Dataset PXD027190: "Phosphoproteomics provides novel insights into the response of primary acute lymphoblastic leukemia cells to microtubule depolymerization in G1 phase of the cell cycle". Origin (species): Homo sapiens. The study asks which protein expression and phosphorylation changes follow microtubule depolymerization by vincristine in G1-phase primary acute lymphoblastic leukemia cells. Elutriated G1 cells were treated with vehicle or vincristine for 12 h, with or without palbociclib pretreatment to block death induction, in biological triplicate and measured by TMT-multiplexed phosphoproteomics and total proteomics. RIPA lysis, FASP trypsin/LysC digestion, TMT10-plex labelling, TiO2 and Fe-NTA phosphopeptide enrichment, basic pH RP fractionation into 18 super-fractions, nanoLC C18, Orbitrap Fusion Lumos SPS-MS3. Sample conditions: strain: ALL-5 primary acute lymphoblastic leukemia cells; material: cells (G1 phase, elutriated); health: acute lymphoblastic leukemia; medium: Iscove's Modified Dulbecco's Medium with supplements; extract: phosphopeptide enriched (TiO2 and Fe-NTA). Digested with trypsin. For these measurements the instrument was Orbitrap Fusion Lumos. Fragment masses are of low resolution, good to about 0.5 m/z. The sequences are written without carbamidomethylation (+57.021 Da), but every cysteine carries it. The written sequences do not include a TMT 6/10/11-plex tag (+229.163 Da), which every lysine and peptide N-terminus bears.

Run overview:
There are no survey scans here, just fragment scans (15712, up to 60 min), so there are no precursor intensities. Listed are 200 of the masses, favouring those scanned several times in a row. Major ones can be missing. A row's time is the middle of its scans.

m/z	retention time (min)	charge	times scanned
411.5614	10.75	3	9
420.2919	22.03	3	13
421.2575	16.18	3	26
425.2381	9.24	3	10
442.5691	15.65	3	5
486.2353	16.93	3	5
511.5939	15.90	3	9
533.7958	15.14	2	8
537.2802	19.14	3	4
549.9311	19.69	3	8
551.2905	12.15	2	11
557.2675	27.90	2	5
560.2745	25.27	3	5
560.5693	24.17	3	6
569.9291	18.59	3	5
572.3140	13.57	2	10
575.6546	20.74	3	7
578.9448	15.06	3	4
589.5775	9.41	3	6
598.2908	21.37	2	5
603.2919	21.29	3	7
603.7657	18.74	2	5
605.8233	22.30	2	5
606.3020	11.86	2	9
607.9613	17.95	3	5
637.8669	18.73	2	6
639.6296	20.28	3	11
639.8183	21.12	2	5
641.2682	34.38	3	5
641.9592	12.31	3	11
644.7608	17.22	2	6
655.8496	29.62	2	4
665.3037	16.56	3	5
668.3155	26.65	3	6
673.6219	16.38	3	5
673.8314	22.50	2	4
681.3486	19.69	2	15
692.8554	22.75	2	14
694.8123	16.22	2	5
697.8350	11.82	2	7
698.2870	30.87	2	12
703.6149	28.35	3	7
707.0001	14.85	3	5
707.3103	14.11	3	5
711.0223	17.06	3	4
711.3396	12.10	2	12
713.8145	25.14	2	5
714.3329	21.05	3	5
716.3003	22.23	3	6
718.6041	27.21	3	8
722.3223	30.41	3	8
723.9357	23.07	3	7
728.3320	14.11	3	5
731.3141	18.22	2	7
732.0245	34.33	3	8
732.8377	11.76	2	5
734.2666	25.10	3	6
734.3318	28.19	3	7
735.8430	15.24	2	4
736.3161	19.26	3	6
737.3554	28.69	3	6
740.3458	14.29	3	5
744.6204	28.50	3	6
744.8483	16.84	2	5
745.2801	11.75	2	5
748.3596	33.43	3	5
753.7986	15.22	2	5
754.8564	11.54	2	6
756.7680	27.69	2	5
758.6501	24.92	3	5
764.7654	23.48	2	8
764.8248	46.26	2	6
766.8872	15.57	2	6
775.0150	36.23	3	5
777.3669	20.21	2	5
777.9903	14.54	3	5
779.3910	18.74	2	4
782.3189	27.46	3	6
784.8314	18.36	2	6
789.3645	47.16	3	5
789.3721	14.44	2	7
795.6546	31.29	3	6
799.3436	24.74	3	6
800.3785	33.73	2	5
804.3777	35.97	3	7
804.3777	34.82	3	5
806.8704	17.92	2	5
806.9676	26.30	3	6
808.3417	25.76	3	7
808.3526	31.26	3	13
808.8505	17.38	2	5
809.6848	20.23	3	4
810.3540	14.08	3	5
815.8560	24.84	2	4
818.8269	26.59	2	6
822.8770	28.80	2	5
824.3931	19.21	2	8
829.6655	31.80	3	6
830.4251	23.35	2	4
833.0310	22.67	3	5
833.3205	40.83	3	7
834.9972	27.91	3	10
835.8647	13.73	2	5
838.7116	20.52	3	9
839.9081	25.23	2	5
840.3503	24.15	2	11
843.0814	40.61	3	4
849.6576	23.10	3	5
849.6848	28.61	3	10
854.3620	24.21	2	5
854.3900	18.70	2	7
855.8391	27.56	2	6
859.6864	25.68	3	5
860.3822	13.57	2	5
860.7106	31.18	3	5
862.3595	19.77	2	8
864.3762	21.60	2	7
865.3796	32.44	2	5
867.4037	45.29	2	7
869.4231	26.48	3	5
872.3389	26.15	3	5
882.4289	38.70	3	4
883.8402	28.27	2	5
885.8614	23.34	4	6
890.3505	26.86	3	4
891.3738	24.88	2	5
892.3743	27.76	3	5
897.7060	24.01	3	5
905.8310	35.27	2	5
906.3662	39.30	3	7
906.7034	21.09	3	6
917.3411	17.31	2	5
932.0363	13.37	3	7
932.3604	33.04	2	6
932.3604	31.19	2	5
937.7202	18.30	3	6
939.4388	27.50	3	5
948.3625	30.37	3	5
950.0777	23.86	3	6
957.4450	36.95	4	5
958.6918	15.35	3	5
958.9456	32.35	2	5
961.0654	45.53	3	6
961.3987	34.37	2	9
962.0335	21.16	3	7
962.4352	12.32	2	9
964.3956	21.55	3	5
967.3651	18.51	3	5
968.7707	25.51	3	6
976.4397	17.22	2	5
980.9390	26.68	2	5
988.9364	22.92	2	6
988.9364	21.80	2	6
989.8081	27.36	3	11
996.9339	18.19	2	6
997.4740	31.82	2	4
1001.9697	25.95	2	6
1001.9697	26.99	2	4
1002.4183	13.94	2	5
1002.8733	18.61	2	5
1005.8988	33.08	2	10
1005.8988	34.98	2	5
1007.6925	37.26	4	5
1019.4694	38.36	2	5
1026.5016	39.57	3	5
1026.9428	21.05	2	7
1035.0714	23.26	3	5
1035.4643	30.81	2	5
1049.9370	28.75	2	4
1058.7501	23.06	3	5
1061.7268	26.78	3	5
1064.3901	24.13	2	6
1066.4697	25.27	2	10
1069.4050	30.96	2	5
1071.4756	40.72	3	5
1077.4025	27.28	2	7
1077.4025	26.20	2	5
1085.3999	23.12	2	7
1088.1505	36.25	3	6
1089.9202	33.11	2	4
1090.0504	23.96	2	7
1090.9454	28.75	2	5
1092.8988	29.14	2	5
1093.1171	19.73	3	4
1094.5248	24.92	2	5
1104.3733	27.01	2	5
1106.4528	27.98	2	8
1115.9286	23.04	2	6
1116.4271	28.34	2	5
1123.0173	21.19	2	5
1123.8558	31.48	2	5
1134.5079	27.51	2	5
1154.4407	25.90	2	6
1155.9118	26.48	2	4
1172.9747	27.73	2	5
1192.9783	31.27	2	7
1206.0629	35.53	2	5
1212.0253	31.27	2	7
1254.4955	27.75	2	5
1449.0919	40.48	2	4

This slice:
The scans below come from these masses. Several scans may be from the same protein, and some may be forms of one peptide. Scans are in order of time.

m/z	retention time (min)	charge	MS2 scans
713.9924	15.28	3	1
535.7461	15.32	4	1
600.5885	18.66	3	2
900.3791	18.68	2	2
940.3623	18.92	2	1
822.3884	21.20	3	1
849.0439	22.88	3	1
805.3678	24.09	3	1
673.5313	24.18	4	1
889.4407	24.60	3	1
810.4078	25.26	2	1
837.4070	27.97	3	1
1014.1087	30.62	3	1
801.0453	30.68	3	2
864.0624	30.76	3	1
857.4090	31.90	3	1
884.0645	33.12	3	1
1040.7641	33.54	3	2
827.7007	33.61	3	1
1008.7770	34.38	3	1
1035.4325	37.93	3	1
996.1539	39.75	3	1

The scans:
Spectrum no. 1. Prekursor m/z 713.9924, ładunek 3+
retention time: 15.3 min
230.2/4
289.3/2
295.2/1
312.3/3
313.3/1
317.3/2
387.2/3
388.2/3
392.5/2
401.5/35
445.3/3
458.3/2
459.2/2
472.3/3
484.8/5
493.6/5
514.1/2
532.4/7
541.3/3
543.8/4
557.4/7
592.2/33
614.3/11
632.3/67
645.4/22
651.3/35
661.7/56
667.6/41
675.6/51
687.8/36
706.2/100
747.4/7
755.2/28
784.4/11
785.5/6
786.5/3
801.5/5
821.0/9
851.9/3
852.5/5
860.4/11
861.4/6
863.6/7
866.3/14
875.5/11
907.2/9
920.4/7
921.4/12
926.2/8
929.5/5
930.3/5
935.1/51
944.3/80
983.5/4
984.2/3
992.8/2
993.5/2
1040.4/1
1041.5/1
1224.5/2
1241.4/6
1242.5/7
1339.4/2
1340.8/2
Peak annotations: 312.3 y2, 472.3 y3, 632.3 y4, 747.4 y5, 860.4 y6, 1242.5 y9, 317.3 b1, 388.2 b2, 445.3 b3, 532.4 b4, 645.4 b5, 801.5 b6, 401.5 b6++, 557.4 b9++, 755.2 b12++, 983.5 b15++, 614.3 y4-H2O, 929.5 y7-H3PO4, 863.6 y15-H3PO4++, 784.4 b6-NH3, 592.2 b10-H3PO4++, 706.2 b12-H3PO4++, 866.3 b14-H3PO4++, 289.3 a1, 785.5 b6-NH3 13C, 861.4 y6 13C
Top candidate: SAGSLRPSQS[Phospho]LDCCHR - 98%
Protein: DENN domain-containing protein 1C (DENND1C, Q8IV53)

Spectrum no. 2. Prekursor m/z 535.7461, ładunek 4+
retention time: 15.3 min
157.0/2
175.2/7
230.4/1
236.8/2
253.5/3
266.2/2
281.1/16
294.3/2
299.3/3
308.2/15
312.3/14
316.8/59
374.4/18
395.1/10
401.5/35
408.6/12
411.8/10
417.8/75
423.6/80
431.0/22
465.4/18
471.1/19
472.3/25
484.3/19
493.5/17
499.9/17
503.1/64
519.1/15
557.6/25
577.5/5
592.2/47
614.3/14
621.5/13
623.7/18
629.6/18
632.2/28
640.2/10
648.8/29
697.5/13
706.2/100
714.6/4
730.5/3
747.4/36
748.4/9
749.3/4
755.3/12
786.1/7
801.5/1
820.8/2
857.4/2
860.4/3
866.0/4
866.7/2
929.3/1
The same neutral mass as scan 1, at another charge and at about the same time. Shared peaks include that scan's b6++, b9++, b12++, y2, y3, y4, y5 and y6.
Peak annotations: 175.2 y1, 312.3 y2, 472.3 y3, 632.2 y4, 316.8 y4++, 747.4 y5, 374.4 y5++, 860.4 y6, 431.0 y6++, 401.5 b6++, 493.5 b8++, 557.6 b9++, 697.5 b11++, 755.3 b12++, 294.3 y2-H2O, 614.3 y4-H2O, 465.4 y7-H3PO4++, 484.3 b8-H2O++, 592.2 b10-H3PO4++, 648.8 b11-H3PO4++, 706.2 b12-H3PO4++, 786.1 b13-H3PO4++, 866.0 b14-H3PO4++, 621.5 y10-H3PO4++ or y9++
Top candidate: SAGSLRPSQS[Phospho]LDCCHR - 65%; else SAGSLRPS[Phospho]QSLDCCHR - 30%
The doubt is over which residue is modified.
Protein: DENN domain-containing protein 1C (DENND1C, Q8IV53)

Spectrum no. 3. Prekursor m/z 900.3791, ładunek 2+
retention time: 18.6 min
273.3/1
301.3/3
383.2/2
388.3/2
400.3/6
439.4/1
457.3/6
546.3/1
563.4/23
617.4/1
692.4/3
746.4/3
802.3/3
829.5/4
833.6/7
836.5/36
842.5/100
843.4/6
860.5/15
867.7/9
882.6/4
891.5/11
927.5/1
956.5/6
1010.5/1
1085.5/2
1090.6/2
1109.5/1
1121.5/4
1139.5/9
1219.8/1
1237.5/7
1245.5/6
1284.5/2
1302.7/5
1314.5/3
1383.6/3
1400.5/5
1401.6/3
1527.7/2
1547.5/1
Peak annotations: 400.3 y3, 563.4 y4, 692.4 y5, 956.5 y7, 1245.5 y9, 301.3 b1, 388.3 b2, 1237.5 b8, 1400.5 b9, 383.2 y3-NH3, 546.3 y4-NH3, 1314.5 y10-H3PO4, 457.3 b3-H3PO4, 617.4 b4-H3PO4, 746.4 b5-H3PO4, 927.5 b6-H2O, 1010.5 b7-H3PO4, 1139.5 b8-H3PO4, 1302.7 b9-H3PO4, 1383.6 b9-NH3, 1527.7 b11-H3PO4, 273.3 a1, 891.5 prec-H2O++
Top candidate: ASS[Phospho]CETYEYPQR - 95%
Protein: GRB2-associated-binding protein 2 (GAB2, Q9UQC2)

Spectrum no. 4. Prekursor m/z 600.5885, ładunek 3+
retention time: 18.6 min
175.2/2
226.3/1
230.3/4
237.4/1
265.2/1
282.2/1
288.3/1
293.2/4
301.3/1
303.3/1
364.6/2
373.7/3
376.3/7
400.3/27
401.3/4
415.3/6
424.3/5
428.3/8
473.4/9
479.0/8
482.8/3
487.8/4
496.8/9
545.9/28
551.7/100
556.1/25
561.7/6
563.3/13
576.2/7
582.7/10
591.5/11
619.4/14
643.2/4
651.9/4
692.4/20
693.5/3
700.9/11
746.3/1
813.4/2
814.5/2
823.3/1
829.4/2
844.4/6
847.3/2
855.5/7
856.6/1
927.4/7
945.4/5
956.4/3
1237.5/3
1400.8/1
Same neutral mass as scan 3, in a different charge state and at about the same time. The peaks in common include that scan's b1, b8, y3, y4, y5 and y7.
Peak annotations: 175.2 y1, 400.3 y3, 563.3 y4, 692.4 y5, 855.5 y6, 428.3 y6++, 956.4 y7, 479.0 y7++, 301.3 b1, 844.4 b5, 945.4 b6, 473.4 b6++, 1237.5 b8, 619.4 b8++, 700.9 b9++, 373.7 b5-H3PO4++, 847.3 b6-H3PO4, 927.4 b6-H2O, 424.3 b6-H3PO4++, 545.9 b7-H2O++, 651.9 b9-H3PO4++, 401.3 y3 13C, 693.5 y5 13C, 856.6 y6 13C
Top candidate: ASS[Phospho]CETYEYPQR - 50%; else AS[Phospho]SCETYEYPQR - 50%
The doubt is over which residue is modified.
Protein: GRB2-associated-binding protein 2 (GAB2, Q9UQC2)

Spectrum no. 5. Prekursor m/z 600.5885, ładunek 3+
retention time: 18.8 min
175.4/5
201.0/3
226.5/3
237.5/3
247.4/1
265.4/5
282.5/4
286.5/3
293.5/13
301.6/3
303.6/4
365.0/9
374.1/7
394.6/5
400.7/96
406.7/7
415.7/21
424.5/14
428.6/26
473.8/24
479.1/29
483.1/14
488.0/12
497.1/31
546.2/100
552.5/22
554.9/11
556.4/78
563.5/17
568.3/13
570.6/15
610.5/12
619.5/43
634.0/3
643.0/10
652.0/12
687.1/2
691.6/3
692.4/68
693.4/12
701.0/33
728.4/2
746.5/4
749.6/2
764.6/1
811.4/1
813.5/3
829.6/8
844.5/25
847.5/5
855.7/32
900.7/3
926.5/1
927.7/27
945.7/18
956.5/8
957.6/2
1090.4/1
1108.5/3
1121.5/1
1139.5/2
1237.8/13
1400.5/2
The same neutral mass as scan 3, in a different charge state and at about the same time. The peaks in common include that scan's b1, b8, y3, y4, y5 and y7.
Peak annotations: 175.4 y1, 303.6 y2, 400.7 y3, 201.0 y3++, 563.5 y4, 282.5 y4++, 692.4 y5, 855.7 y6, 428.6 y6++, 956.5 y7, 479.1 y7++, 301.6 b1, 844.5 b5, 945.7 b6, 1108.5 b7, 554.9 b7++, 1237.8 b8, 619.5 b8++, 701.0 b9++, 813.5 b11++, 286.5 y2-NH3, 746.5 b5-H3PO4, 847.5 b6-H3PO4, 927.7 b6-H2O, 424.5 b6-H3PO4++, 570.6 b8-H3PO4++, 610.5 b8-H2O++, 652.0 b9-H3PO4++, 568.3 prec-H3PO4+++, 693.4 y5 13C, 957.6 y7 13C
Top candidate: ASS[Phospho]CETYEYPQR - 50%; else AS[Phospho]SCETYEYPQR - 50%
The doubt is over which residue is modified.
Protein: GRB2-associated-binding protein 2 (GAB2, Q9UQC2)

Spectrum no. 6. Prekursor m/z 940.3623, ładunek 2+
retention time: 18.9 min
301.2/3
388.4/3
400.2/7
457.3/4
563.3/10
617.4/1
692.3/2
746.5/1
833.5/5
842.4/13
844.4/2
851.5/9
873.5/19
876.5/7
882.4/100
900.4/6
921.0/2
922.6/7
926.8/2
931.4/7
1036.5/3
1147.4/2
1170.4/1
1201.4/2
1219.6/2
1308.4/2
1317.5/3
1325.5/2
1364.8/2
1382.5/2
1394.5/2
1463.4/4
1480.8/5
Compared with scan 3, this peptide measures about 79.97 Da heavier. The peaks in common include scan 3's b1, b2, y3, y4 and y5. Moved by the same mass: that scan's b8 to 1317.5, y7 to 1036.5, y9 to 1325.5.
Peak annotations: 400.2 y3, 563.3 y4, 692.3 y5, 1036.5 y7, 1325.5 y9, 301.2 b1, 388.4 b2, 844.4 b5, 1317.5 b8, 1394.5 y10-H3PO4, 457.3 b3-H3PO4, 617.4 b4-H3PO4, 746.5 b5-H3PO4, 1170.4 b7-H2O, 1219.6 b8-H3PO4, 1382.5 b9-H3PO4, 931.4 prec-H2O++
Top candidate: ASS[Phospho]CETY[Phospho]EYPQR - 65%; else AS[Phospho]SCETY[Phospho]EYPQR - 25%; else ASS[Phospho]CET[Phospho]YEYPQR - 10%
The doubt is over which residue is modified.
Protein: GRB2-associated-binding protein 2 (GAB2, Q9UQC2)

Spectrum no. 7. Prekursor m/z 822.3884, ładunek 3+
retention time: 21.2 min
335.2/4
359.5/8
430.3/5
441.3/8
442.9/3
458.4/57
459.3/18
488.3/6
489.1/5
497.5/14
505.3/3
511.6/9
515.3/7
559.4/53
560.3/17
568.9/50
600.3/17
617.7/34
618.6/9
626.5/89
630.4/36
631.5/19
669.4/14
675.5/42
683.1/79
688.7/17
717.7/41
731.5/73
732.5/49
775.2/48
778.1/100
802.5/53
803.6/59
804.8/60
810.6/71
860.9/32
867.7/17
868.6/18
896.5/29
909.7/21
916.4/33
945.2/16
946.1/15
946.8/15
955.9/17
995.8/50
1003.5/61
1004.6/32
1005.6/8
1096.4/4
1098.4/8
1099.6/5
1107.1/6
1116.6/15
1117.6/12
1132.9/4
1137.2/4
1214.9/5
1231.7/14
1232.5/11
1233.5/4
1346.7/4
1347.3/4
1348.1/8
Peak annotations: 458.4 y4, 559.4 y5, 630.4 y6, 731.5 y7, 802.5 y8, 916.4 y9, 1003.5 y10, 1116.6 y11, 1231.7 y12, 1346.7 y13, 359.5 b1, 430.3 b2, 600.3 b4, 617.7 b9++, 675.5 b10++, 775.2 b12++, 1096.4 b19++, 441.3 y4-NH3, 669.4 b5-H3PO4, 511.6 b8-H3PO4++, 568.9 b9-H3PO4++, 626.5 b10-H3PO4++, 683.1 b11-H3PO4++, 909.7 b15-H2O++, 945.2 b16-H2O++, 955.9 b17-H3PO4++, 1137.2 b20-H2O++, 631.5 y6 13C, 1117.6 y11 13C, 1232.5 y12 13C
Top candidate: EAGLS[Phospho]QSHDDLSNATATPSVR - 65%; else EAGLSQS[Phospho]HDDLSNATATPSVR - 30%
The doubt is over which residue is modified.
Protein: Phospholipid transfer protein C2CD2L (C2CD2L, O14523)

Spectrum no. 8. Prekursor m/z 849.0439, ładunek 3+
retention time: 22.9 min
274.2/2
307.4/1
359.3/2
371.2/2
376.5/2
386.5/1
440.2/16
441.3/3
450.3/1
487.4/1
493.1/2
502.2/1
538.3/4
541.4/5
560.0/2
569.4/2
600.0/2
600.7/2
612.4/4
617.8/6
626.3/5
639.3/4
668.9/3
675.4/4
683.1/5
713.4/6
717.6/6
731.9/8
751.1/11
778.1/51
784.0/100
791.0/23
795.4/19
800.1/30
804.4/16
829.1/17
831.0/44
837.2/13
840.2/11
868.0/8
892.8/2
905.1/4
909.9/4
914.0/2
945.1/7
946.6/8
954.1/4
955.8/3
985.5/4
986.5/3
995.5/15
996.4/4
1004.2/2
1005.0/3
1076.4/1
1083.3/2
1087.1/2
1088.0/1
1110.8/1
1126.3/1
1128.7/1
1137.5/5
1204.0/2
Peak annotations: 538.3 y4, 639.3 y5, 1083.3 y10, 617.8 b9++, 675.4 b10++, 731.9 b11++, 868.0 b14++, 954.1 b16++, 440.2 y4-H3PO4, 541.4 y5-H3PO4, 612.4 y6-H3PO4, 713.4 y7-H3PO4, 985.5 y10-H3PO4, 626.3 b10-H3PO4++, 683.1 b11-H3PO4++, 905.1 b16-H3PO4++, 955.8 b17-H3PO4++, 995.5 b17-H2O++, 986.5 y10-H3PO4 13C
Top candidate: EAGLS[Phospho]QSHDDLSNATATPS[Phospho]VR - 55%; else EAGLSQS[Phospho]HDDLSNATATPS[Phospho]VR - 35%
The doubt is over which residue is modified.
Protein: Phospholipid transfer protein C2CD2L (C2CD2L, O14523)

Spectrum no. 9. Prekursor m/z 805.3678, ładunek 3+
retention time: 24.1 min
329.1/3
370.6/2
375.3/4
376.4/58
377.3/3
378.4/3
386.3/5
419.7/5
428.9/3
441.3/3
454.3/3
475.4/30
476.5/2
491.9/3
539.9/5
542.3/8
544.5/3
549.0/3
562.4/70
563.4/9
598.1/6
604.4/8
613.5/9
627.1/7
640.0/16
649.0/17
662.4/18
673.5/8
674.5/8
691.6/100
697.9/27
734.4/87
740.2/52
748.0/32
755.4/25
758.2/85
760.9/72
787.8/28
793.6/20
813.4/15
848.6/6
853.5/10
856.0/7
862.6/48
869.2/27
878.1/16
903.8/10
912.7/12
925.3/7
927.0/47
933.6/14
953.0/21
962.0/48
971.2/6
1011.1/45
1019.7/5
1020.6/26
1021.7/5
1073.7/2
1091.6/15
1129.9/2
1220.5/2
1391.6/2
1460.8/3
Peak annotations: 376.4 y1, 475.4 y2, 562.4 y3, 691.6 y4, 933.6 y6, 1020.6 y7, 1091.6 y8, 386.3 b1, 755.4 b4, 428.9 b5++, 662.4 b9++, 697.9 b10++, 862.6 b13++, 927.0 b14++, 544.5 y3-H2O, 673.5 y4-H2O, 1073.7 y8-H2O, 1460.8 y12-H3PO4, 542.3 b3-H3PO4, 329.1 b4-H3PO4++, 925.3 b6-H3PO4, 491.9 b7-H3PO4++, 549.0 b8-H3PO4++, 613.5 b9-H3PO4++, 649.0 b10-H3PO4++, 813.4 b13-H3PO4++, 853.5 b13-H2O++, 878.1 b14-H3PO4++, 971.2 b16-H3PO4++, 1011.1 b16-H2O++, 377.3 y1 13C, 476.5 y2 13C, 563.4 y3 13C, 1021.7 y7 13C
Top candidate: RS[Phospho]SDTS[Phospho]GNEASEIESVK - 45%; else RS[Phospho]SDT[Phospho]SGNEASEIESVK - 30%; else RSS[Phospho]DTS[Phospho]GNEASEIESVK - 15%; else RSS[Phospho]DT[Phospho]SGNEASEIESVK - 10%
The doubt is over which residue is modified.
Protein: Centromere protein U (CENPU, Q71F23)

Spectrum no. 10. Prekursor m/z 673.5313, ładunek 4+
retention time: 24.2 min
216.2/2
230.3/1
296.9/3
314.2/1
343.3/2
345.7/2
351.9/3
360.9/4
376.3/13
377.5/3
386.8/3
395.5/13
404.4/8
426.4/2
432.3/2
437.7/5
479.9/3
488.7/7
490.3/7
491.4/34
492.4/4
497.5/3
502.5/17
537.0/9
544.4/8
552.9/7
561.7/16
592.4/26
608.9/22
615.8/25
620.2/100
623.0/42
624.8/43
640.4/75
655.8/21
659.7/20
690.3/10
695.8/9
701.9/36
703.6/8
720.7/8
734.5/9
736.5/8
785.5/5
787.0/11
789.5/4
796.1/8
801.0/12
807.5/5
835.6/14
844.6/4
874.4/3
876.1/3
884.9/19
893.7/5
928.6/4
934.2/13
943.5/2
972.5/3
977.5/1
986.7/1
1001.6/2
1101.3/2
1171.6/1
Peak annotations: 376.3 y1, 491.4 y2, 592.4 y3, 296.9 y3++, 360.9 y4++, 807.5 y5, 404.4 y5++, 497.5 y7++, 796.1 y12++, 490.3 b2, 690.3 b4, 972.5 b6, 720.7 b10++, 785.5 b11++, 789.5 y5-H2O, 787.0 y12-H2O++, 874.4 b6-H3PO4, 502.5 b7-H3PO4++, 736.5 b11-H3PO4++, 801.0 b12-H3PO4++, 844.6 b13-H3PO4++, 934.2 b14-H2O++, 492.4 y2 13C
Top candidate: M[Oxidation]LAES[Phospho]DES[Phospho]GDEESVSQTDK - 90%; else M[Oxidation]LAES[Phospho]DESGDEES[Phospho]VSQTDK - 5%
The doubt is over which residue is modified.
Protein: Oxysterol-binding protein 1 (OSBP, P22059)

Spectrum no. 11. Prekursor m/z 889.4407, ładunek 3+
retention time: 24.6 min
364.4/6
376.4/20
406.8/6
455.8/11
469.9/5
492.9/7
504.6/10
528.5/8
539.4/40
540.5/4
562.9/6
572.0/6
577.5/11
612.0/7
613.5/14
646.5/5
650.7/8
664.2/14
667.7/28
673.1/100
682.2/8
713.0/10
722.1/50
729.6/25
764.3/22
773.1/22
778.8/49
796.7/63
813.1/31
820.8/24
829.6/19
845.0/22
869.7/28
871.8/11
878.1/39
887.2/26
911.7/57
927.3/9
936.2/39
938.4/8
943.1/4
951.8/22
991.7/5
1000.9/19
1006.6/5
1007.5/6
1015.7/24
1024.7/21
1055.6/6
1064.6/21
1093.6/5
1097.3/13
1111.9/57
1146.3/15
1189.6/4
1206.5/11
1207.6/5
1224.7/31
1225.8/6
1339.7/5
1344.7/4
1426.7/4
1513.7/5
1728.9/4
Peak annotations: 376.4 y1, 539.4 y2, 667.7 y3, 796.7 y4, 911.7 y5, 1024.7 y6, 1111.9 y7, 1224.7 y8, 1339.7 y9, 1426.7 y10, 1728.9 y14, 938.4 b6, 469.9 b6++, 577.5 b9++, 722.1 b12++, 778.8 b13++, 936.2 b16++, 1000.9 b17++, 1146.3 b19++, 650.7 y3-NH3, 1006.6 y6-H2O, 1093.6 y7-H2O, 613.5 b4-H3PO4, 364.4 b5-H3PO4++, 492.9 b8-H3PO4++, 528.5 b9-H3PO4++, 572.0 b10-H3PO4++, 612.0 b10-H2O++, 1344.7 b12-H3PO4, 673.1 b12-H3PO4++, 713.0 b12-H2O++, 729.6 b13-H3PO4++, 773.1 b14-H3PO4++, 829.6 b15-H3PO4++, 869.7 b15-H2O++, 887.2 b16-H3PO4++, 927.3 b16-H2O++, 951.8 b17-H3PO4++, 991.7 b17-H2O++, 1015.7 b18-H3PO4++, 1097.3 b19-H3PO4++, 1064.6 b18++ or b8-H2O, 540.5 y2 13C, 1225.8 y8 13C
Top candidate: RTGS[Phospho]NISGASSDISLDEQYK - 75%; else RT[Phospho]GSNISGASSDISLDEQYK - 20%
The doubt is over which residue is modified.
Protein: Oxysterol-binding protein 1 (OSBP, P22059)

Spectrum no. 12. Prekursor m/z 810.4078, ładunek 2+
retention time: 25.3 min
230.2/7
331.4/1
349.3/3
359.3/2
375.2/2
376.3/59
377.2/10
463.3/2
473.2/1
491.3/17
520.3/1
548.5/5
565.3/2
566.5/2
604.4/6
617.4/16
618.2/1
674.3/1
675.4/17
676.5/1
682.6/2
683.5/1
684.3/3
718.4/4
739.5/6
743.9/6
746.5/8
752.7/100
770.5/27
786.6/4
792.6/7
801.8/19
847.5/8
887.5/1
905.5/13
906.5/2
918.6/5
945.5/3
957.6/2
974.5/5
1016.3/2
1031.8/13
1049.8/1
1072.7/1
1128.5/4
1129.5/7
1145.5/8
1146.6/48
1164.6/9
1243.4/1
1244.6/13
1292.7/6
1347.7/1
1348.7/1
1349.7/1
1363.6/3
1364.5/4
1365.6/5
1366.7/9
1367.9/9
Peak annotations: 376.3 y1, 604.4 y3, 675.4 y4, 905.5 y6, 377.2 b1, 945.5 b6, 1016.3 b7, 1244.6 b9, 786.6 y5-H2O, 887.5 y6-H2O, 974.5 y7-H3PO4, 1145.5 y9-H3PO4, 617.4 b4-H3PO4, 718.4 b5-H3PO4, 847.5 b6-H3PO4, 918.6 b7-H3PO4, 1146.6 b9-H3PO4, 349.3 a1, 463.3 a2, 520.3 a3, 491.3 y2 or b2, 618.2 b4-H3PO4 13C, 676.5 y4 13C, 906.5 y6 13C
Top candidate: FNGS[Phospho]TEALDK - 95%
Protein: Neurabin-2 (PPP1R9B, Q96SB3)

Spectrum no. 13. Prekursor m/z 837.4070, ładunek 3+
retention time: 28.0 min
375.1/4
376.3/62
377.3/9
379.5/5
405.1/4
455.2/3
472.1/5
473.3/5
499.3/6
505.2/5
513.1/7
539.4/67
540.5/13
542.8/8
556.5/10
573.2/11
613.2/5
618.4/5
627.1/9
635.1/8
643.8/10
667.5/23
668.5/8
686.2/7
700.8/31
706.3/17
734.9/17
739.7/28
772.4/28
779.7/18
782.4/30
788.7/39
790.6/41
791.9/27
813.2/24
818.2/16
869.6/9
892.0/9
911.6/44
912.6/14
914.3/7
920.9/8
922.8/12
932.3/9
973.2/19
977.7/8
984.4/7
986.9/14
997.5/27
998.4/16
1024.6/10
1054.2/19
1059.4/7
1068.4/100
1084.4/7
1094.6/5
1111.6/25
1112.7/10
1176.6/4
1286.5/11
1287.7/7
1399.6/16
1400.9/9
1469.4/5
Peak annotations: 376.3 y1, 539.4 y2, 667.5 y3, 911.6 y5, 1024.6 y6, 513.1 y6++, 1111.6 y7, 556.5 y7++, 613.2 y8++, 782.4 b5, 997.5 b8, 499.3 b8++, 1084.4 b9, 542.8 b9++, 1286.5 b11, 643.8 b11++, 1399.6 b12, 700.8 b12++, 922.8 b16++, 986.9 b17++, 1068.4 b18++, 1094.6 y7-NH3, 635.1 b11-H2O++, 734.9 b13-H2O++, 977.7 b17-H2O++, 377.3 y1 13C, 540.5 y2 13C, 668.5 y3 13C, 912.6 y5 13C, 998.4 b8 13C, 1112.7 y7 13C, 1287.7 b11 13C
Top candidate: TGS[Phospho]NISGASSDISLDEQYK - 75%; else TGSNIS[Phospho]GASSDISLDEQYK - 15%; else T[Phospho]GSNISGASSDISLDEQYK - 10%
The doubt is over which residue is modified.
Protein: Oxysterol-binding protein 1 (OSBP, P22059)

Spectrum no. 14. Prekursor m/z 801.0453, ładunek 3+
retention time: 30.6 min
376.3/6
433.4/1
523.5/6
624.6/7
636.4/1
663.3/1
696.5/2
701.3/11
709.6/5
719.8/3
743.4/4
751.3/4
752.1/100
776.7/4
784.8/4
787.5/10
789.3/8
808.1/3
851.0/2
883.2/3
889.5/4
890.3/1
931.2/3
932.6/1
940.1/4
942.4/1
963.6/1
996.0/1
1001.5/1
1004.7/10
Peak annotations: 376.3 y1, 523.5 y2, 624.6 y3, 787.5 y4, 808.1 b13++, 889.5 b14++, 940.1 b15++, 709.6 b12-H3PO4++, 931.2 b15-H2O++, 1004.7 b16-H2O++
Top candidate: GSLTGS[Phospho]ETDNEDVYTFK - 35%; else GS[Phospho]LTGSETDNEDVYTFK - 30%; else GSLTGSET[Phospho]DNEDVYTFK - 15%; else GSLT[Phospho]GSETDNEDVYTFK - 10%
The doubt is over which residue is modified.
Protein: GRB2-associated-binding protein 2 (GAB2, Q9UQC2)

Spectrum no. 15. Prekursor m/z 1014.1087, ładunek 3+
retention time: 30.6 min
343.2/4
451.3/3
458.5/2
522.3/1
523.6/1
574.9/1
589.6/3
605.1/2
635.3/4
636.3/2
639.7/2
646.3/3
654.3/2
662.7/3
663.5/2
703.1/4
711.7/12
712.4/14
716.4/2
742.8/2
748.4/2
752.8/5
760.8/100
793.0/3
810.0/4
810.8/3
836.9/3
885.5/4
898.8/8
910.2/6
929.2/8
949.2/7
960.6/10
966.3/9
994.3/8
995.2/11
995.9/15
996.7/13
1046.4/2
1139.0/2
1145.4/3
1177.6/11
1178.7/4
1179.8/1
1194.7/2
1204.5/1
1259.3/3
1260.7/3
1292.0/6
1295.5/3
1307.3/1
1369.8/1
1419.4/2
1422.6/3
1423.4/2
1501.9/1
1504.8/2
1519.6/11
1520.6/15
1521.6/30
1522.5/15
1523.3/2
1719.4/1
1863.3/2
Peak annotations: 635.3 y5, 748.4 y6, 1177.6 y11, 646.3 y12++, 1519.6 y14, 1145.4 b8, 1521.6 b11, 1295.5 b22++, 716.4 b5-H2O, 662.7 b10-H3PO4++, 1520.6 b12-H3PO4, 960.6 b16-H3PO4++, 711.7 y13++ or b10++, 760.8 y14++ or b12-H3PO4++, 1178.7 y11 13C, 1522.5 b11 13C
Top candidate: SDSTNS[Phospho]EDNYVPMNPGSSTLLAM[Oxidation]ER - 30%; else SDS[Phospho]TNSEDNYVPMNPGSSTLLAM[Oxidation]ER - 25%; else S[Phospho]DSTNSEDNYVPMNPGSSTLLAM[Oxidation]ER - 20%; else SDST[Phospho]NSEDNYVPMNPGSSTLLAM[Oxidation]ER - 10%
The doubt is over which residue is modified.
Protein: GRB2-associated-binding protein 2 (GAB2, Q9UQC2)

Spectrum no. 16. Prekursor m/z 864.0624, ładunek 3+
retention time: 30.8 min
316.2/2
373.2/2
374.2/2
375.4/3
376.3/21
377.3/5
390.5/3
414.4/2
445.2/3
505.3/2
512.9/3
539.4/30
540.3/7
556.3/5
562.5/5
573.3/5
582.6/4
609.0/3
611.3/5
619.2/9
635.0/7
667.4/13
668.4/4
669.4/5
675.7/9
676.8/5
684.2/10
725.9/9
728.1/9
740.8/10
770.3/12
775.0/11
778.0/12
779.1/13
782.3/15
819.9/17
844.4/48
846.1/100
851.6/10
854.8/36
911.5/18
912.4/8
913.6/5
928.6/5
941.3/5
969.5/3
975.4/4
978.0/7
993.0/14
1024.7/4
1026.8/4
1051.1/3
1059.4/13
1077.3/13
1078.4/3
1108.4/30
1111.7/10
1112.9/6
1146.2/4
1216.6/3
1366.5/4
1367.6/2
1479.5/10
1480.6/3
Peak annotations: 376.3 y1, 539.4 y2, 667.4 y3, 911.5 y5, 1024.7 y6, 512.9 y6++, 1111.7 y7, 556.3 y7++, 669.4 b4, 782.3 b5, 1077.3 b8, 582.6 b9++, 1366.5 b11, 1479.5 b12, 740.8 b12++, 1108.4 b18++, 969.5 y16-H3PO4++, 635.0 b11-H3PO4++, 775.0 b13-H2O++, 684.2 b5-H3PO4 or b11++, 1059.4 b8-H2O or b18-H3PO4++, 377.3 y1 13C, 540.3 y2 13C, 668.4 y3 13C, 912.4 y5 13C, 1078.4 b8 13C, 1367.6 b11 13C, 1480.6 b12 13C
Top candidate: TGS[Phospho]NIS[Phospho]GASSDISLDEQYK - 65%; else TGS[Phospho]NISGAS[Phospho]SDISLDEQYK - 15%; else T[Phospho]GSNIS[Phospho]GASSDISLDEQYK - 10%
The doubt is over which residue is modified.
Protein: Oxysterol-binding protein 1 (OSBP, P22059)

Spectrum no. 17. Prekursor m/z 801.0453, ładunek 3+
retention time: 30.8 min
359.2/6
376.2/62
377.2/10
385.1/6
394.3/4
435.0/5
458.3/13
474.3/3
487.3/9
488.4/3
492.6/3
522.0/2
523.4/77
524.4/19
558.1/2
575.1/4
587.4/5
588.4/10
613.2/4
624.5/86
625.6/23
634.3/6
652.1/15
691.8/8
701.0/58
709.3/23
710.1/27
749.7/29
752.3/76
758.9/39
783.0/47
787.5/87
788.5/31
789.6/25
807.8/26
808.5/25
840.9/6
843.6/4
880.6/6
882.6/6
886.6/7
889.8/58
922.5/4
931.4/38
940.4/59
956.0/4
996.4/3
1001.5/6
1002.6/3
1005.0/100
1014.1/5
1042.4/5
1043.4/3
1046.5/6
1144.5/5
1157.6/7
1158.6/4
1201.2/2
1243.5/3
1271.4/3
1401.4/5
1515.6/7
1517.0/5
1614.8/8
Peak annotations: 376.2 y1, 523.4 y2, 624.5 y3, 787.5 y4, 394.3 y4++, 886.6 y5, 1001.5 y6, 487.3 b3, 588.4 b4, 1042.4 b8, 522.0 b8++, 1157.6 b9, 1271.4 b10, 701.0 b11++, 1515.6 b12, 1614.8 b13, 807.8 b13++, 889.8 b14++, 587.4 b10-H3PO4++, 652.1 b11-H3PO4++, 691.8 b11-H2O++, 709.3 b12-H3PO4++, 749.7 b12-H2O++, 377.2 y1 13C, 488.4 b3 13C, 524.4 y2 13C, 625.6 y3 13C, 788.5 y4 13C, 1002.6 y6 13C, 1043.4 b8 13C, 1158.6 b9 13C
Top candidate: GSLTGS[Phospho]ETDNEDVYTFK - 90%
Protein: GRB2-associated-binding protein 2 (GAB2, Q9UQC2)

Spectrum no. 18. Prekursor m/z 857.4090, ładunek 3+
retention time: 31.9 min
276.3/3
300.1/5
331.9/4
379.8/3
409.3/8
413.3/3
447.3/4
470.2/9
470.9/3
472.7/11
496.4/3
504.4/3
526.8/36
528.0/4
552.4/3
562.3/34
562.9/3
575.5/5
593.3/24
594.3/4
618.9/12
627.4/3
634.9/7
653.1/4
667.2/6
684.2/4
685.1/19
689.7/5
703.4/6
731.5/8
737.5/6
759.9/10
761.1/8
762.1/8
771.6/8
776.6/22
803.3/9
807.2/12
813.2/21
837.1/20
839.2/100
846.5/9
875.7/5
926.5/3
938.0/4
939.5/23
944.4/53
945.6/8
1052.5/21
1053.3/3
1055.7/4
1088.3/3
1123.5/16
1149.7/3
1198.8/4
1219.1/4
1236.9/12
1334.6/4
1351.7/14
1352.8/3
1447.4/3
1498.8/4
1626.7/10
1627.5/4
Peak annotations: 409.3 y3, 496.4 y4, 593.3 y5, 944.4 y8, 472.7 y8++, 1334.6 y11, 1447.4 y12, 759.9 y13++, 562.3 b4, 776.6 b6, 939.5 b7, 470.2 b7++, 1052.5 b8, 526.8 b8++, 1123.5 b9, 1236.9 b10, 1351.7 b11, 1498.8 b12, 1626.7 b13, 1198.8 b20++, 331.9 y6-H3PO4++, 846.5 y8-H3PO4, 1149.7 b20-H3PO4++, 447.3 a3, 618.9 b10++ or y11-H3PO4++, 594.3 y5 13C, 945.6 y8 13C, 1053.3 b8 13C, 1352.8 b11 13C
Top candidate: STGSVDYLALDFQPSS[Phospho]PSPHR - 70%; else STGSVDYLALDFQPS[Phospho]SPSPHR - 25%
The doubt is over which residue is modified.
Protein: GRB2-associated-binding protein 2 (GAB2, Q9UQC2)

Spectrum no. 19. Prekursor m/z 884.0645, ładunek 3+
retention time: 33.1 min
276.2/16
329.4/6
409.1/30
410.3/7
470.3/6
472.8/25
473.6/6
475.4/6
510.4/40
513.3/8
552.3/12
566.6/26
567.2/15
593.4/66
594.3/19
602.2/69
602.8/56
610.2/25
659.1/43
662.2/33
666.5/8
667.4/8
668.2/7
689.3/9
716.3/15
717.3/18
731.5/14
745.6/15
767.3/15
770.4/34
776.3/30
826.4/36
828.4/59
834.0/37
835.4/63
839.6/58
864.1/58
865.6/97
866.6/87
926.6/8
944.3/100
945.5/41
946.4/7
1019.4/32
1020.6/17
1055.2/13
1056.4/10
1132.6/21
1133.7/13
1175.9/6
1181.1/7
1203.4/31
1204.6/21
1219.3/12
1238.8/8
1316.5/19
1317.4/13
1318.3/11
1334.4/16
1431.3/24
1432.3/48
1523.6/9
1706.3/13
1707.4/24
Peak annotations: 409.1 y3, 593.4 y5, 944.3 y8, 472.8 y8++, 610.2 y10++, 1334.4 y11, 475.4 b3, 776.3 b6, 1019.4 b7, 510.4 b7++, 1132.6 b8, 1203.4 b9, 659.1 b10++, 716.3 b11++, 1238.8 b20++, 662.2 y6-H3PO4, 767.3 y14-H3PO4++, 1316.5 b10 or y11-H2O, 410.3 y3 13C, 594.3 y5 13C, 945.5 y8 13C, 1020.6 b7 13C, 1133.7 b8 13C, 1204.6 b9 13C
Top candidate: STGSVDY[Phospho]LALDFQPSS[Phospho]PSPHR - 80%; else STGSVDY[Phospho]LALDFQPS[Phospho]SPSPHR - 10%; else STGSVDY[Phospho]LALDFQPSSPS[Phospho]PHR - 5%
The doubt is over which residue is modified.
Protein: GRB2-associated-binding protein 2 (GAB2, Q9UQC2)

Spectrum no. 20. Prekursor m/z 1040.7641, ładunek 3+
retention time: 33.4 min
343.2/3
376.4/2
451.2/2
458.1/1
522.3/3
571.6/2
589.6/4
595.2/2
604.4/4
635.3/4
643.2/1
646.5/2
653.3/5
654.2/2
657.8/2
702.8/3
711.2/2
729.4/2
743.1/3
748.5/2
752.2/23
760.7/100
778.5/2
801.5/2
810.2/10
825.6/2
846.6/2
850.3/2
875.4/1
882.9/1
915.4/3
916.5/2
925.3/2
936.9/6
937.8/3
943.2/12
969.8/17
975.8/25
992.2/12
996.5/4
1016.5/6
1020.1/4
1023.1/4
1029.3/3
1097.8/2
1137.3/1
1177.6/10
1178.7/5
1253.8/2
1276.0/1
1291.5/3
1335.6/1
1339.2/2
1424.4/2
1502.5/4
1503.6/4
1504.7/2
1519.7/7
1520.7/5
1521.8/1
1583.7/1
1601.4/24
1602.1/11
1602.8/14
Peak annotations: 522.3 y4, 635.3 y5, 1177.6 y11, 646.5 y12++, 1519.7 y14, 760.7 y14++, 810.2 y15++, 1502.5 b10, 1601.4 b11, 850.3 b12++, 915.4 b13++, 1503.6 b11-H3PO4, 1178.7 y11 13C, 1504.7 b11-H3PO4 13C, 1520.7 y14 13C
Top candidate: S[Phospho]DSTNS[Phospho]EDNYVPMNPGSSTLLAM[Oxidation]ER - 30%; else SDS[Phospho]TNS[Phospho]EDNYVPMNPGSSTLLAM[Oxidation]ER - 30%; else S[Phospho]DS[Phospho]TNSEDNYVPMNPGSSTLLAM[Oxidation]ER - 20%; else SDST[Phospho]NS[Phospho]EDNYVPMNPGSSTLLAM[Oxidation]ER - 10%
The doubt is over which residue is modified.
Protein: GRB2-associated-binding protein 2 (GAB2, Q9UQC2)

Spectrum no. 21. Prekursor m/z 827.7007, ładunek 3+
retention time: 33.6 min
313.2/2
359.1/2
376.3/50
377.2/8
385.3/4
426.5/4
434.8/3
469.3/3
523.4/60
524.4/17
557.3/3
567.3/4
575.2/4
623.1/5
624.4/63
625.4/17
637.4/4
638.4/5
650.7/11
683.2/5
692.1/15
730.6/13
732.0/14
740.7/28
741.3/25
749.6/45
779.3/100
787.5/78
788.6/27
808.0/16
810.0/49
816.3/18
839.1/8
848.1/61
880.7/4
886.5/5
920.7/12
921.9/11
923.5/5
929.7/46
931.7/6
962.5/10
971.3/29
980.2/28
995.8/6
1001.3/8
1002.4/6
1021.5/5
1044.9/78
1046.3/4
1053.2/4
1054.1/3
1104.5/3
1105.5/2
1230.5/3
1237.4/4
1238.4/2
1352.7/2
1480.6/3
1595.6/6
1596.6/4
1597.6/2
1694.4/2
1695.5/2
Peak annotations: 376.3 y1, 523.4 y2, 624.4 y3, 787.5 y4, 886.5 y5, 623.1 y8++, 567.3 b3, 1021.5 b7, 1237.4 b9, 1480.6 b11, 740.7 b11++, 1595.6 b12, 848.1 b13++, 929.7 b14++, 980.2 b15++, 469.3 b3-H3PO4, 923.5 b7-H3PO4, 1104.5 b8-H2O, 692.1 b11-H3PO4++, 732.0 b11-H2O++, 749.6 b12-H3PO4++, 839.1 b13-H2O++, 880.7 b14-H3PO4++, 920.7 b14-H2O++, 1044.9 b16-H2O++, 377.2 y1 13C, 524.4 y2 13C, 625.4 y3 13C, 788.6 y4 13C, 1238.4 b9 13C
Top candidate: GS[Phospho]LTGS[Phospho]ETDNEDVYTFK - 50%; else GS[Phospho]LT[Phospho]GSETDNEDVYTFK - 45%
The doubt is over which residue is modified.
Protein: GRB2-associated-binding protein 2 (GAB2, Q9UQC2)

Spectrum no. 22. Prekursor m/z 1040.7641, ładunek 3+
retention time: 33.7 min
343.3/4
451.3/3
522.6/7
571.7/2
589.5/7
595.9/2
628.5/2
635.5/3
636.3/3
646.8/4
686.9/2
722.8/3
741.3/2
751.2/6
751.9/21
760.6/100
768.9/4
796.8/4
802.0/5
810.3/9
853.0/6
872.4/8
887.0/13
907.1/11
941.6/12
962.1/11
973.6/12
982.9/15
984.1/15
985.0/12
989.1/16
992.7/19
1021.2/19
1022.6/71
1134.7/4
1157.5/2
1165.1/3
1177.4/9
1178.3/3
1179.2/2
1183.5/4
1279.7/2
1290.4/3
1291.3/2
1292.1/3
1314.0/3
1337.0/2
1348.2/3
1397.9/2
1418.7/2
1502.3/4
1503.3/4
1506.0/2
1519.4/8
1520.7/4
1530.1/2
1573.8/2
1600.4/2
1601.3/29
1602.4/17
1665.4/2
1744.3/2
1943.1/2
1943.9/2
Peak annotations: 1177.4 y11, 1519.4 y14, 760.6 y14++, 810.3 y15++, 1502.3 b10, 1601.3 b11, 1021.2 b15++, 751.2 y14-H2O++, 1600.4 b12-H3PO4, 1178.3 y11 13C, 1602.4 b11 13C
Top candidate: SDS[Phospho]TNS[Phospho]EDNYVPMNPGSSTLLAM[Oxidation]ER - 25%; else S[Phospho]DSTNS[Phospho]EDNYVPMNPGSSTLLAM[Oxidation]ER - 20%; else S[Phospho]DS[Phospho]TNSEDNYVPMNPGSSTLLAM[Oxidation]ER - 20%; else SDS[Phospho]T[Phospho]NSEDNYVPMNPGSSTLLAM[Oxidation]ER - 5%
The doubt is over which residue is modified.
Protein: GRB2-associated-binding protein 2 (GAB2, Q9UQC2), if the peptide is right

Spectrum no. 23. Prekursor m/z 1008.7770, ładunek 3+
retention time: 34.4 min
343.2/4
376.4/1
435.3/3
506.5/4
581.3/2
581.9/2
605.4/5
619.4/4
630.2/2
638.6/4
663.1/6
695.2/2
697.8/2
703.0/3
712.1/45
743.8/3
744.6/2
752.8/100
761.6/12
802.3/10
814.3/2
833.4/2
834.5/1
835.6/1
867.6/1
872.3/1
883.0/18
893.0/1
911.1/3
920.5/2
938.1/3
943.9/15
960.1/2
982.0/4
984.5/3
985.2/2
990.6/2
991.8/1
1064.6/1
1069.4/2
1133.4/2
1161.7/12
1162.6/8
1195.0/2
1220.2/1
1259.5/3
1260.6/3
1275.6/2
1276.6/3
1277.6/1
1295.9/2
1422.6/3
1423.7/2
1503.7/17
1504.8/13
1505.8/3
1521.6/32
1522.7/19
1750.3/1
Peak annotations: 435.3 y3, 506.5 y4, 619.4 y5, 1161.7 y11, 1275.6 y12, 638.6 y12++, 1503.7 y14, 752.8 y14++, 802.3 y15++, 814.3 b5, 1259.5 b9, 1422.6 b10, 712.1 b10++, 1521.6 b11, 883.0 y16++ or b14-H3PO4++, 1162.6 y11 13C, 1504.8 y14 13C, 1522.7 b11 13C
Top candidate: S[Phospho]DSTNSEDNYVPMNPGSSTLLAMER - 50%; else SDS[Phospho]TNSEDNYVPMNPGSSTLLAMER - 30%; else SDST[Phospho]NSEDNYVPMNPGSSTLLAMER - 10%; else SDSTNS[Phospho]EDNYVPMNPGSSTLLAMER - 10%
The doubt is over which residue is modified.
Protein: GRB2-associated-binding protein 2 (GAB2, Q9UQC2)

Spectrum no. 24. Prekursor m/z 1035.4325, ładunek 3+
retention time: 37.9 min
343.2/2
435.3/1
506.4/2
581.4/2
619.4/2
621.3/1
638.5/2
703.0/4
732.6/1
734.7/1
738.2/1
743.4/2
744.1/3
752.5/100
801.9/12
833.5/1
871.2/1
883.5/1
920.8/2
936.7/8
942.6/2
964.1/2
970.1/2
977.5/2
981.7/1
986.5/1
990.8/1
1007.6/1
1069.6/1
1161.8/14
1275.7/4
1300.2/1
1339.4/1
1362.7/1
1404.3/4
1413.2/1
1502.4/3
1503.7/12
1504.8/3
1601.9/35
Peak annotations: 506.4 y4, 619.4 y5, 920.8 y8, 1161.8 y11, 1275.7 y12, 638.5 y12++, 752.5 y14++, 1502.4 b10, 1601.9 b11, 883.5 b6-H3PO4, 703.0 b10-H3PO4++, 1503.7 b11-H3PO4 or y14
Top candidate: S[Phospho]DSTNS[Phospho]EDNYVPMNPGSSTLLAMER - 25%; else S[Phospho]DS[Phospho]TNSEDNYVPMNPGSSTLLAMER - 25%; else SDS[Phospho]TNS[Phospho]EDNYVPMNPGSSTLLAMER - 25%; else S[Phospho]DST[Phospho]NSEDNYVPMNPGSSTLLAMER - 10%
The doubt is over which residue is modified.
Protein: GRB2-associated-binding protein 2 (GAB2, Q9UQC2)

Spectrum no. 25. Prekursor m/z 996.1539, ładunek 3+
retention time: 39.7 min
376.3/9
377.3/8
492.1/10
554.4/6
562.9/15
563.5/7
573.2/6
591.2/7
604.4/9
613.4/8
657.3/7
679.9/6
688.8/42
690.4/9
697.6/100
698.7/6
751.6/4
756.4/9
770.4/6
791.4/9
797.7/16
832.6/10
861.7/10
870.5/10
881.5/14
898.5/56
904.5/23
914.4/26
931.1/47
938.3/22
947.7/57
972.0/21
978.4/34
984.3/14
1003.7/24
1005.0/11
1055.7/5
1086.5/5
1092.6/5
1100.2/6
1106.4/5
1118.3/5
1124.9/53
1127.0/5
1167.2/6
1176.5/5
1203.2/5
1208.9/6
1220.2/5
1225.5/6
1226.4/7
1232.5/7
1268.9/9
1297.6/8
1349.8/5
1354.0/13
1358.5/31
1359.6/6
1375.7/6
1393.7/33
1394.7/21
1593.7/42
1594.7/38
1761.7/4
Peak annotations: 756.4 y5, 914.4 y7, 562.9 y9++, 1225.5 y10, 613.4 y10++, 1393.7 y12, 697.6 y12++, 791.4 b5, 904.5 b6, 1003.7 b7, 1232.5 b9, 690.4 b10++, 1593.7 b12, 797.7 b12++, 1761.7 b14, 881.5 b14++, 1358.5 b22++, 1375.7 y12-H2O, 1394.7 y12 13C, 1594.7 b12 13C
Top candidate: EFGDLLVDNM[Oxidation]DVPATPLSAY[Phospho]QIPR - 80%; else EFGDLLVDNM[Oxidation]DVPATPLS[Phospho]AYQIPR - 10%
The doubt is over which residue is modified.
Protein: GRB2-associated-binding protein 2 (GAB2, Q9UQC2)

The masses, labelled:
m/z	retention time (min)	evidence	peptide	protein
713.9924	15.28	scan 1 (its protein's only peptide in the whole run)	SAGSLRPSQS[Phospho]LDCCHR	DENND1C (rests on one peptide)
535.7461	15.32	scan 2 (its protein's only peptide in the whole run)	SAGSLRPSQS[Phospho]LDCCHR (site uncertain)	DENND1C (rests on one peptide)
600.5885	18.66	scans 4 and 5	ASS[Phospho]CETYEYPQR (site uncertain)	GAB2
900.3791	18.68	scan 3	ASS[Phospho]CETYEYPQR	GAB2
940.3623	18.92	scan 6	ASS[Phospho]CETY[Phospho]EYPQR (site uncertain)	GAB2
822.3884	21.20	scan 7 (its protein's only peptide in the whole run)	EAGLS[Phospho]QSHDDLSNATATPSVR (site uncertain)	C2CD2L (rests on one peptide)
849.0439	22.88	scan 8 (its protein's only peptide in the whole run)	EAGLS[Phospho]QSHDDLSNATATPS[Phospho]VR (site uncertain)	C2CD2L (rests on one peptide)
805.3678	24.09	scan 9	RS[Phospho]SDTS[Phospho]GNEASEIESVK (site uncertain)	CENPU
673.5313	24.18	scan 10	M[Oxidation]LAES[Phospho]DES[Phospho]GDEESVSQTDK (site uncertain)	OSBP
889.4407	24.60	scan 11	RTGS[Phospho]NISGASSDISLDEQYK (site uncertain)	OSBP
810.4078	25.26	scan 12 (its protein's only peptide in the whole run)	FNGS[Phospho]TEALDK	PPP1R9B (rests on one peptide)
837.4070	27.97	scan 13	TGS[Phospho]NISGASSDISLDEQYK (site uncertain)	OSBP
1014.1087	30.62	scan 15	SDSTNS[Phospho]EDNYVPMNPGSSTLLAM[Oxidation]ER (site uncertain)	GAB2
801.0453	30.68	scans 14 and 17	GSLTGS[Phospho]ETDNEDVYTFK	GAB2
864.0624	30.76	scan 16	TGS[Phospho]NIS[Phospho]GASSDISLDEQYK (site uncertain)	OSBP
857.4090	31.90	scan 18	STGSVDYLALDFQPSS[Phospho]PSPHR (site uncertain)	GAB2
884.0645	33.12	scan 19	STGSVDY[Phospho]LALDFQPSS[Phospho]PSPHR (site uncertain)	GAB2
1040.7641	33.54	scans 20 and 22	S[Phospho]DSTNS[Phospho]EDNYVPMNPGSSTLLAM[Oxidation]ER (site uncertain)	GAB2
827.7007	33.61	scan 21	GS[Phospho]LTGS[Phospho]ETDNEDVYTFK (site uncertain)	GAB2
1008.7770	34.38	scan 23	S[Phospho]DSTNSEDNYVPMNPGSSTLLAMER (site uncertain)	GAB2
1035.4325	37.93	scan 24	S[Phospho]DSTNS[Phospho]EDNYVPMNPGSSTLLAMER (site uncertain)	GAB2
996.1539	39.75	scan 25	EFGDLLVDNM[Oxidation]DVPATPLSAY[Phospho]QIPR (site uncertain)	GAB2

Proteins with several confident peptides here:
- Scans 3, 4, 5, 6, 14, 15, 17, 18, 19, 20, 21, 23, 24 and 25: 5 peptides of GRB2-associated-binding protein 2 (GAB2, Q9UQC2). These scans cover residues 280-296, 305-328, 403-414, 443-467 and 608-628 of its 676 residues. Scan 22 may belong here too.
- Scans 10, 11, 13 and 16: 3 peptides of Oxysterol-binding protein 1 (OSBP, P22059). These scans cover residues 186-204 and 376-395 of its 807 residues.